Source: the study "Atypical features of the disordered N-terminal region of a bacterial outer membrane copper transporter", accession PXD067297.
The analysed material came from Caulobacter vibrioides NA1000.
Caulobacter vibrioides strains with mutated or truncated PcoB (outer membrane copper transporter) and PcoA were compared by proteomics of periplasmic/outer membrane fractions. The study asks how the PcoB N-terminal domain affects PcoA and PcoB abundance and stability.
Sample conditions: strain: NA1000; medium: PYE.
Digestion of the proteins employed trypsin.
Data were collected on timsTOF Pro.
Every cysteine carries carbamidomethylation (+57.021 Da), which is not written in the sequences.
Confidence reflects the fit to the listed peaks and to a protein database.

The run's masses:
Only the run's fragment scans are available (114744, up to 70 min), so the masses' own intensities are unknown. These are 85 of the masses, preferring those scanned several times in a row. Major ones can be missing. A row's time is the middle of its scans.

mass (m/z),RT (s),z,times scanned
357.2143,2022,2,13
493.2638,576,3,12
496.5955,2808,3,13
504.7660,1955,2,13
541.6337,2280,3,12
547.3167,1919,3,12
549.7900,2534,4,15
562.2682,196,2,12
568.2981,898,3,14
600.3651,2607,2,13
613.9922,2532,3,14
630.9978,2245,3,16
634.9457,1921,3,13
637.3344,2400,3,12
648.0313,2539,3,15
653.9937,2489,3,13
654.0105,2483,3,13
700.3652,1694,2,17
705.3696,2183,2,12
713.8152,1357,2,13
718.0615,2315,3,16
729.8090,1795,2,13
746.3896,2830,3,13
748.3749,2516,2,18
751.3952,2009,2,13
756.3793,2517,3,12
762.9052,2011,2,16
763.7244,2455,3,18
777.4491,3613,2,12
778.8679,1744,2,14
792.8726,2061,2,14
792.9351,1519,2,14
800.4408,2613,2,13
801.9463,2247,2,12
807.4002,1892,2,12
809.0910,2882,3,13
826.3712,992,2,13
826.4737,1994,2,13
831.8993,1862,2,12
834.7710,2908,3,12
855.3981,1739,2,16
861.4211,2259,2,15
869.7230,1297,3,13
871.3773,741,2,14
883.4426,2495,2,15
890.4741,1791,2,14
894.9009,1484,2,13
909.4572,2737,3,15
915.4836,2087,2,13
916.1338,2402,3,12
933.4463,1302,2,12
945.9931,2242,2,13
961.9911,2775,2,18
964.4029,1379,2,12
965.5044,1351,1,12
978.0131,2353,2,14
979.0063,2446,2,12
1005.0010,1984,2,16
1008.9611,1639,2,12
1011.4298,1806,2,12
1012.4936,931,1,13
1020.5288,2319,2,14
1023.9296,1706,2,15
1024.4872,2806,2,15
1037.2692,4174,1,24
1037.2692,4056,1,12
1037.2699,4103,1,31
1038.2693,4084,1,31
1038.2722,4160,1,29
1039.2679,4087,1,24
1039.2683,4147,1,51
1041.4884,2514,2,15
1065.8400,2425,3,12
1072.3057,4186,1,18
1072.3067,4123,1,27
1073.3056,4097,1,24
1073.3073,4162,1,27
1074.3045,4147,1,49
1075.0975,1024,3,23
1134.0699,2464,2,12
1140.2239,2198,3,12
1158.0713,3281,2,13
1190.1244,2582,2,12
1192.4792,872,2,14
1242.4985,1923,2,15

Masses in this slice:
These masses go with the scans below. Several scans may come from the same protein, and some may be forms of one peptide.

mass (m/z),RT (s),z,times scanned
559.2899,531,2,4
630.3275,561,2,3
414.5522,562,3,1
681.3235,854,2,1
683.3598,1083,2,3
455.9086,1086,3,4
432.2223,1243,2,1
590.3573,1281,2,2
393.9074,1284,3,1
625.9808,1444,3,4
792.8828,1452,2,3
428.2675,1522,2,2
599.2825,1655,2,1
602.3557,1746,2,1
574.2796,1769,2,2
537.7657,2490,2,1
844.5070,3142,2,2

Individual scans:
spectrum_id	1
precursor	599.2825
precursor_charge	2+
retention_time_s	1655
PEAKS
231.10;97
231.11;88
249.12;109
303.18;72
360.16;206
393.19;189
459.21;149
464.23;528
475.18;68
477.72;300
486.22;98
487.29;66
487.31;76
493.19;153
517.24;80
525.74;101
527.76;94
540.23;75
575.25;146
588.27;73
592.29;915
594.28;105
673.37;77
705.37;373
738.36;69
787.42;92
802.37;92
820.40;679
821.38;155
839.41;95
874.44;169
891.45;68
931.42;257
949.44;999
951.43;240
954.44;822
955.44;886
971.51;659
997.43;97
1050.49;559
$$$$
Putative peptide: FTEDLQAMSR, 0.99
Ion assignments:
y(3)+ 393.19
y(4)+ 464.23
y(5)+ 592.29
y(6)+ 705.37
y(7)+ 820.40
y(8)+ 949.44
y(9)+ 1050.49
y(9)++ 525.74
b(2)+ 249.12
b(4)+ 493.19
y(5)-NH3+ 575.25
y(8)-H2O+ 931.42
y(9)-NH3++ 517.24
b(2)-H2O+ 231.11
b(3)-H2O+ 360.16
b(4)-H2O+ 475.18
b(5)-H2O+ 588.27
int(TEDL) 459.21
int(EDLQ) 486.22

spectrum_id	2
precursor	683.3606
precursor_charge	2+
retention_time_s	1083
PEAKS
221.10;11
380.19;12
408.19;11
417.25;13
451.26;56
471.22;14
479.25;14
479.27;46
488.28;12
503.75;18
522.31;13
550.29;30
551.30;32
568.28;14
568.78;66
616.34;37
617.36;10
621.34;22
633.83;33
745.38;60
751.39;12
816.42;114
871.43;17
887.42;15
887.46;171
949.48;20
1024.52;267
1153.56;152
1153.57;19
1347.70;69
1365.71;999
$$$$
Putative peptide: VIEHAAEQAIER, 0.99
Ion assignments:
y(3)+ 417.25
y(4)+ 488.28
y(5)+ 616.34
y(6)+ 745.38
y(7)+ 816.42
y(8)+ 887.46
y(9)+ 1024.52
y(10)+ 1153.56
y(11)++ 633.83
b(4)+ 479.27
b(5)+ 550.29
b(6)+ 621.34
b(9)+ 949.48
y(9)-H2O++ 503.75
y(10)-H2O++ 568.28
a(5)+ 522.31
precursor+ 1365.71
int(IEH) 380.19

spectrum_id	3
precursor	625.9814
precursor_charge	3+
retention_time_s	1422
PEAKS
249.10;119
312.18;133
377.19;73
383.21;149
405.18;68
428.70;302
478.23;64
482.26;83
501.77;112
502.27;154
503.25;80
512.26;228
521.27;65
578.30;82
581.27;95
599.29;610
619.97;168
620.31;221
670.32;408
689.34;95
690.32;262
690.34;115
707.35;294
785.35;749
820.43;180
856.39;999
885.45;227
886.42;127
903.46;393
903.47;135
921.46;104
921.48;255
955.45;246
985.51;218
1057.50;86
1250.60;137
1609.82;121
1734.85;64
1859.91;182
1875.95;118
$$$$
Putative peptide: QHGVVGEITVADASEAHR, 0.99
Ion assignments:
y(2)+ 312.18
y(3)+ 383.21
y(4)+ 512.26
y(5)+ 599.29
y(6)+ 670.32
y(7)+ 785.35
y(8)+ 856.39
y(8)++ 428.70
y(9)+ 955.45
y(9)++ 478.23
b(5)+ 521.27
b(6)+ 578.30
b(7)+ 707.35
b(8)+ 820.43
b(9)+ 921.48
y(5)-H2O+ 581.27
b(2)-NH3+ 249.10
b(4)-NH3+ 405.18
b(7)-H2O+ 689.34
b(7)-NH3+ 690.32
b(9)-H2O+ 903.47
b(10)-H2O++ 501.77
b(10)-NH3++ 502.27
precursor-H2O+++ 619.97
precursor-NH3+++ 620.31

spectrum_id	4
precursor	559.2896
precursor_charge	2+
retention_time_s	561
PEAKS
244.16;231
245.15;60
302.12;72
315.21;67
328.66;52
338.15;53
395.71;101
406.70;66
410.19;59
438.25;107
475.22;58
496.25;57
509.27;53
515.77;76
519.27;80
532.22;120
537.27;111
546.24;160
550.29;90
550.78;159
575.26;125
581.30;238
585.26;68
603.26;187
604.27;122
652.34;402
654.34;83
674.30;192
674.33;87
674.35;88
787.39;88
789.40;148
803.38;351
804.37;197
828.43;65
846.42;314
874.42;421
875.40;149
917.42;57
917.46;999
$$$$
Putative peptide: SLAGHAHEAPK, 0.99
Ion assignments:
y(2)+ 244.16
y(3)+ 315.21
y(5)+ 581.30
y(6)+ 652.34
y(7)+ 789.40
y(8)+ 846.42
y(9)+ 917.46
y(10)++ 515.77
b(6)+ 537.27
b(7)+ 674.33
b(8)+ 803.38
b(9)+ 874.42
b(6)-H2O+ 519.27
b(7)-H2O++ 328.66
precursor-H2O++ 550.29
precursor-NH3++ 550.78

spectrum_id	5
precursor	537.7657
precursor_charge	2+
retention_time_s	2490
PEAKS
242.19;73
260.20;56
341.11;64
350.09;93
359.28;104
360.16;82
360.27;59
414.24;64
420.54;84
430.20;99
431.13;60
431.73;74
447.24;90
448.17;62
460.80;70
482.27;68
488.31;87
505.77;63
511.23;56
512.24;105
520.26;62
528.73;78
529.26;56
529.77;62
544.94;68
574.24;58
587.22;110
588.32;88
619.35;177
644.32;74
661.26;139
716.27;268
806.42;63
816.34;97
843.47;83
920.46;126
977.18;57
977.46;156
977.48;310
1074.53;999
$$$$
Putative peptide: PGDWMEVLK, 0.99
Ion assignments:
y(2)+ 260.20
y(4)+ 488.31
y(5)+ 619.35
y(7)+ 920.46
y(8)+ 977.48
b(5)+ 587.22
b(6)+ 716.27
y(2)-H2O+ 242.19
precursor-NH3++ 529.26
precursor+ 1074.53
int(MEV) 360.16

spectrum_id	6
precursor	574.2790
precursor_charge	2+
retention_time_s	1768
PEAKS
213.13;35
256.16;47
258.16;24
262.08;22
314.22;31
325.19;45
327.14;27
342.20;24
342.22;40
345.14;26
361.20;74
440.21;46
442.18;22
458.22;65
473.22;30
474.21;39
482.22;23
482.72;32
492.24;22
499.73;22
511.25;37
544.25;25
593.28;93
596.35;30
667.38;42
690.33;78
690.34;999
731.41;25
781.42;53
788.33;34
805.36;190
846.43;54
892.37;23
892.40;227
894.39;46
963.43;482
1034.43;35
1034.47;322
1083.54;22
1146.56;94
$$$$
Putative peptide: IAASDPTMWR, 0.99
Ion assignments:
y(2)+ 361.20
y(3)+ 492.24
y(4)+ 593.28
y(5)+ 690.34
y(6)+ 805.36
y(7)+ 892.40
y(8)+ 963.43
y(8)++ 482.22
y(9)+ 1034.47
b(3)+ 256.16
b(5)+ 458.22
y(6)-NH3+ 788.33
b(4)-H2O+ 325.19
b(5)-H2O+ 440.21
int(AASD) 345.14

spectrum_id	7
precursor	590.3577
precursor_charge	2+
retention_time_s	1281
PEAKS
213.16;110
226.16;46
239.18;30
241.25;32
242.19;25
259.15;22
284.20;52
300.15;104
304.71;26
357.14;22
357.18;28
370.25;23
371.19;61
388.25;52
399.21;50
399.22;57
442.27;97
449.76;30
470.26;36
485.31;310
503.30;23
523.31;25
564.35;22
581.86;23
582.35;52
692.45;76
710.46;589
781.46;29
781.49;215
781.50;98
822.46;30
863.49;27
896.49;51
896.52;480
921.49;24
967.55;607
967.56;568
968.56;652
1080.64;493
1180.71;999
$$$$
Putative peptide: VLADAPKPAGLK, 0.99
Ion assignments:
y(4)+ 388.25
y(5)+ 485.31
y(7)+ 710.46
y(8)+ 781.49
y(9)+ 896.52
y(10)+ 967.56
y(11)+ 1080.64
b(2)+ 213.16
b(3)+ 284.20
b(4)+ 399.22
b(5)+ 470.26
b(9)+ 863.49
y(2)-H2O+ 242.19
int(PK) 226.16
int(LAD) 300.15
int(LADA) 371.19
int(PKPAGL) 564.35
y(10)+ iso1 968.56

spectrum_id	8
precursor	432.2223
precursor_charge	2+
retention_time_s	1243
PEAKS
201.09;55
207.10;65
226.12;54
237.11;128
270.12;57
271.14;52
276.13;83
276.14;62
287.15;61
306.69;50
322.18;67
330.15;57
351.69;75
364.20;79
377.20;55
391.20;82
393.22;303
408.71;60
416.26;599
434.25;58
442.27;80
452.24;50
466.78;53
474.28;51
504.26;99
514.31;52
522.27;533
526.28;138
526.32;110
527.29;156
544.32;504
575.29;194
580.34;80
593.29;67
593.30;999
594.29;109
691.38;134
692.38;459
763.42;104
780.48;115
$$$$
Putative peptide: GNVAEAFR, 0.99
Ion assignments:
y(2)+ 322.18
y(3)+ 393.22
y(4)+ 522.27
y(5)+ 593.30
y(6)+ 692.38
b(3)+ 271.14
y(4)-H2O+ 504.26
y(5)-H2O+ 575.29
int(AE) 201.09

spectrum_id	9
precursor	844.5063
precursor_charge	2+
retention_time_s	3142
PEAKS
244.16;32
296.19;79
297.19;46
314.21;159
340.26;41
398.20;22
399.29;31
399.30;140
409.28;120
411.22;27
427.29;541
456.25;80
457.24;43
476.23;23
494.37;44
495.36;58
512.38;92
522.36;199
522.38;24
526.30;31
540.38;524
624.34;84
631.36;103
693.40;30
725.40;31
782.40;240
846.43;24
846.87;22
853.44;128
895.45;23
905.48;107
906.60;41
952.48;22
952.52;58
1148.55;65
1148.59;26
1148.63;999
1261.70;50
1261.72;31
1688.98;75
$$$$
Putative peptide: LSLLLPVVAGTPAPDPK, 0.99
Ion assignments:
y(2)+ 244.16
y(4)+ 456.25
y(6)+ 624.34
y(7)+ 725.40
y(8)+ 782.40
y(9)+ 853.44
y(10)+ 952.52
y(11)++ 526.30
y(12)+ 1148.63
y(13)+ 1261.72
y(13)++ 631.36
b(3)+ 314.21
b(4)+ 427.29
b(5)+ 540.38
b(9)+ 906.60
b(3)-H2O+ 296.19
b(4)-H2O+ 409.28
b(5)-H2O+ 522.36
a(4)+ 399.30
a(5)+ 512.38

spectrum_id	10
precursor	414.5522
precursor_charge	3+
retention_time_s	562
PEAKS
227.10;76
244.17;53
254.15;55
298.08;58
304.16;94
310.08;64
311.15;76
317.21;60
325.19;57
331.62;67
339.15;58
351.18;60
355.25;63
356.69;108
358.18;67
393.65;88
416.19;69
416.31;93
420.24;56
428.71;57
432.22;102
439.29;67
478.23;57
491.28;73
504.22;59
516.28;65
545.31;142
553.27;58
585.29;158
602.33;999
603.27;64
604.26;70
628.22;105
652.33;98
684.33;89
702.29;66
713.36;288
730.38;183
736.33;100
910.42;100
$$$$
Putative peptide: AAS[-18.0106]LAGHAHEAPK, 0.25 or PTAGEIQIAGER, 0.25
More than one peptide fits the precursor and some of the fragments.
Ion assignments (best match):
y(2)+ 244.17
y(6)+ 652.33
b(4)+ 325.19

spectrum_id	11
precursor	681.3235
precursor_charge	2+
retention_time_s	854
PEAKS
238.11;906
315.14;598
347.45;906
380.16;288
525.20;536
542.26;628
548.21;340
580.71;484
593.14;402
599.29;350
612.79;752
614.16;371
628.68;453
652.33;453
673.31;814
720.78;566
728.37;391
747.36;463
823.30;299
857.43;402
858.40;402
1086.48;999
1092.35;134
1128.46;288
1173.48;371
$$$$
Putative peptide: FKNDELNNPDR, 0.90
Ion assignments:
y(6)+ 728.37
y(7)+ 857.43
y(9)+ 1086.48
b(6)+ 747.36
y(10)-NH3++ 599.29

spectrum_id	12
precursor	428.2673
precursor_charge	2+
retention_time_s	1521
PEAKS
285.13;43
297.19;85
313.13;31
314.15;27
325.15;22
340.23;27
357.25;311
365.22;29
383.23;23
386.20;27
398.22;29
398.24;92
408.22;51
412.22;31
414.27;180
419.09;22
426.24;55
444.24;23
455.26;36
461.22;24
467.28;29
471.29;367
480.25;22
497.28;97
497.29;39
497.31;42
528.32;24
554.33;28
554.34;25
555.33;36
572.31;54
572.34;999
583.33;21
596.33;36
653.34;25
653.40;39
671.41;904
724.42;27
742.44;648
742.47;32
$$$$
Putative peptide: LAVTGGPLK, 0.99
Ion assignments:
y(3)+ 357.25
y(4)+ 414.27
y(5)+ 471.29
y(6)+ 572.34
y(7)+ 671.41
y(8)+ 742.44
b(7)+ 596.33
y(3)-NH3+ 340.23
y(6)-H2O+ 554.33
y(7)-H2O+ 653.40

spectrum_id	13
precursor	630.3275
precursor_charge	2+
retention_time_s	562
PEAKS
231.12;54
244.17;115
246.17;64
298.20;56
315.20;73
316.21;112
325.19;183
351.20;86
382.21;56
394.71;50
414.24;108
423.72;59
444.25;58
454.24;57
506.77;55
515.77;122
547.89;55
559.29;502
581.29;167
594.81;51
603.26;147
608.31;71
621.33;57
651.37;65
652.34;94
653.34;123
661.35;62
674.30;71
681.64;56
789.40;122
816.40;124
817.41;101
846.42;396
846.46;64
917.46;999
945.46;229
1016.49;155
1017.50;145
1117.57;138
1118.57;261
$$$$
Compared with scan 4, the neutral mass is about 142.08 Da heavier. Shared peaks include scan 4's y(2)+, y(3)+, y(5)+, y(6)+, y(7)+, y(8)+, y(9)+ and y(10)++. Moved by the same mass: scan 4's b(7)+ to 816.40 (b(9)+ here), b(8)+ to 945.46 (b(10)+ here), b(9)+ to 1016.49 (b(11)+ here).
Putative peptide: AASLAGHAHEAPK, 0.99
Ion assignments:
y(2)+ 244.17
y(3)+ 315.20
y(4)+ 444.25
y(5)+ 581.29
y(6)+ 652.34
y(7)+ 789.40
y(8)+ 846.42
y(8)++ 423.72
y(9)+ 917.46
y(10)++ 515.77
y(11)+ 1117.57
y(11)++ 559.29
y(12)++ 594.81
b(5)+ 414.24
b(7)+ 608.31
b(9)+ 816.40
b(10)+ 945.46
b(11)+ 1016.49
y(10)-H2O++ 506.77
b(4)-H2O+ 325.19
b(8)-H2O+ 661.35
precursor-H2O++ 621.33

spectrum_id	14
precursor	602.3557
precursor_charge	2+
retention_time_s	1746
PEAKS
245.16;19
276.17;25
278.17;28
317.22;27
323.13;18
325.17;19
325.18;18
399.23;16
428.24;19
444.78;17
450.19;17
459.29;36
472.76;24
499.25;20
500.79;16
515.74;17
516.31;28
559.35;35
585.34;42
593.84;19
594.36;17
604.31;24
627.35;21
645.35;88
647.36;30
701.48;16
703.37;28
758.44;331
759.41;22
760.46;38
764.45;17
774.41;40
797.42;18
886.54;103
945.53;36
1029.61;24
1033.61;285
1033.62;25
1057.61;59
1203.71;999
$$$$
Putative peptide: AVFKLEGQALK, 0.99
Ion assignments:
y(4)+ 459.29
y(5)+ 516.31
y(6)+ 645.35
y(7)+ 758.44
y(8)+ 886.54
y(9)+ 1033.61
b(5)+ 559.35
b(9)++ 472.76
b(10)+ 1057.61
y(6)-H2O+ 627.35
b(8)-H2O++ 428.24
a(10)+ 1029.61
precursor-NH3++ 593.84
precursor+ 1203.71

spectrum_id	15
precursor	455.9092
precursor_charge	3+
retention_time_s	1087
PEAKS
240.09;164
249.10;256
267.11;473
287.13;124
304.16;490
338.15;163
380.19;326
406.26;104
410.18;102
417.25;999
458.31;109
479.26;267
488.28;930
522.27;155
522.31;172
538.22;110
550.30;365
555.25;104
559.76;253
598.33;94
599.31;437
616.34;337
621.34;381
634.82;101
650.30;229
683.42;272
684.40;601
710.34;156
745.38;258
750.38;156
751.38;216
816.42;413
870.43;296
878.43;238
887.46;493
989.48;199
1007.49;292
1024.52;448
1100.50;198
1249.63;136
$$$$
Same neutral mass as scan 2, in a different charge state and at about the same time. Shared peaks include that scan's b(6)+, y(3)+, y(4)+, y(5)+, y(6)+, y(7)+, y(8)+ and y(9)+.
Putative peptide: VIEHAAEQAIER, 0.99
Ion assignments:
y(2)+ 304.16
y(3)+ 417.25
y(4)+ 488.28
y(5)+ 616.34
y(6)+ 745.38
y(7)+ 816.42
y(8)+ 887.46
y(9)+ 1024.52
b(4)+ 479.26
b(5)+ 550.30
b(6)+ 621.34
b(7)+ 750.38
b(8)+ 878.43
y(2)-NH3+ 287.13
y(5)-H2O+ 598.33
y(5)-NH3+ 599.31
y(8)-NH3+ 870.43
y(9)-NH3+ 1007.49
y(11)-NH3+ 1249.63
int(EH-H2O) 249.10
int(EH) 267.11
int(EHA) 338.15
int(IEH) 380.19

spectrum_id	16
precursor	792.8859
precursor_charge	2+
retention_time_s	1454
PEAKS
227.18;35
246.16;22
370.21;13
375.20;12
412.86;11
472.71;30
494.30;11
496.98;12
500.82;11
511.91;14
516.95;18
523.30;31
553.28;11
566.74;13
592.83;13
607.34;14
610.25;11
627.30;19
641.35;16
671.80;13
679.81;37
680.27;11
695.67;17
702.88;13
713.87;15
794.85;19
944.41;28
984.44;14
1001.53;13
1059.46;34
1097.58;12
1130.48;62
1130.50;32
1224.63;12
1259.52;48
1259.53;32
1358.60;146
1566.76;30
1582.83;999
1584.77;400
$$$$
Putative peptide: LIVEADGPYHDEAR, 0.99
Ion assignments:
y(2)+ 246.16
y(3)+ 375.20
y(5)+ 627.30
y(8)+ 944.41
y(8)++ 472.71
y(9)+ 1059.46
y(10)+ 1130.48
y(11)+ 1259.53
y(12)+ 1358.60
y(12)++ 679.81
b(2)+ 227.18
b(6)+ 641.35
y(5)-NH3+ 610.25
precursor+ 1584.77

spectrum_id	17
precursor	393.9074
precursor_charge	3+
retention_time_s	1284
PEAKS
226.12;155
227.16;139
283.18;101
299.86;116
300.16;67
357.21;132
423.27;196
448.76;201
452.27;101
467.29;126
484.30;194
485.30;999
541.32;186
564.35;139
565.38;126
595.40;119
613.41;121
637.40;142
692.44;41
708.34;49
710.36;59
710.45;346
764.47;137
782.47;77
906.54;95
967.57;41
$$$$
The same neutral mass as scan 7, in a different charge state and at about the same time. Shared peaks include scan 7's y(5)+, y(7)+ and y(10)+.
Putative peptide: VLADAPKPAGLK, 0.90
Ion assignments:
y(5)+ 485.30
y(6)+ 613.41
y(7)+ 710.45
y(9)++ 448.76
y(10)+ 967.57
y(8)-NH3+ 764.47
int(PAG) 226.12
int(LAD) 300.16

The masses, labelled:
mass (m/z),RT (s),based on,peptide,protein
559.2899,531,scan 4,SLAGHAHEAPK,Thiol:disulfide interchange protein DsbD (A0A0H3C693)
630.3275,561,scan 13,AASLAGHAHEAPK,Thiol:disulfide interchange protein DsbD (A0A0H3C693)
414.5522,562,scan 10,AAS[-18.0106]LAGHAHEAPK (only a guess),"Thiol:disulfide interchange protein DsbD (A0A0H3C693), if the peptide is right"
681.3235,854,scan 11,FKNDELNNPDR,Very short patch repair (Vsr) endonuclease (A0A0H3CAC1)
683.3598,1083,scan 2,VIEHAAEQAIER,Thiol:disulfide interchange protein DsbD (A0A0H3C693)
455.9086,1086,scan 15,VIEHAAEQAIER,Thiol:disulfide interchange protein DsbD (A0A0H3C693)
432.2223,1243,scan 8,GNVAEAFR,prephenate dehydrogenase (A0A0H3CA35)
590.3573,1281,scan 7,VLADAPKPAGLK,Thiol:disulfide interchange protein DsbD (A0A0H3C693)
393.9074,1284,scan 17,VLADAPKPAGLK,Thiol:disulfide interchange protein DsbD (A0A0H3C693)
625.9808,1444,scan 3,QHGVVGEITVADASEAHR,prephenate dehydrogenase (A0A0H3CA35)
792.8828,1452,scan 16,LIVEADGPYHDEAR,Very short patch repair (Vsr) endonuclease (A0A0H3CAC1)
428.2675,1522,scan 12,LAVTGGPLK,Thiol:disulfide interchange protein DsbD (A0A0H3C693)
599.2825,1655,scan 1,FTEDLQAMSR,prephenate dehydrogenase (A0A0H3CA35)
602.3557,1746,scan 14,AVFKLEGQALK,Thiol:disulfide interchange protein DsbD (A0A0H3C693)
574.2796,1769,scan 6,IAASDPTMWR,prephenate dehydrogenase (A0A0H3CA35)
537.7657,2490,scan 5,PGDWMEVLK,Thiol:disulfide interchange protein DsbD (A0A0H3C693)
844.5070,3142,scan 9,LSLLLPVVAGTPAPDPK,Thiol:disulfide interchange protein DsbD (A0A0H3C693)

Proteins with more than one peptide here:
- Scans 1, 3, 6 and 8: 4 peptides of prephenate dehydrogenase (CCNA_02307, A0A0H3CA35). These scans cover residues 29-46, 106-113, 234-243 and 260-269 of its 312 residues.
- Scans 2, 4, 5, 7, 9, 12, 13, 14, 15 and 17: 8 peptides of Thiol:disulfide interchange protein DsbD (CCNA_00217, A0A0H3C693). These scans cover residues 154-170, 178-209, 225-236, 333-345 and 495-503 of its 716 residues. Scan 10 may belong here too.
- Scans 11 and 16: 2 peptides of Very short patch repair (Vsr) endonuclease (CCNA_02930, A0A0H3CAC1). These scans cover residues 110-123 and 141-151 of its 177 residues.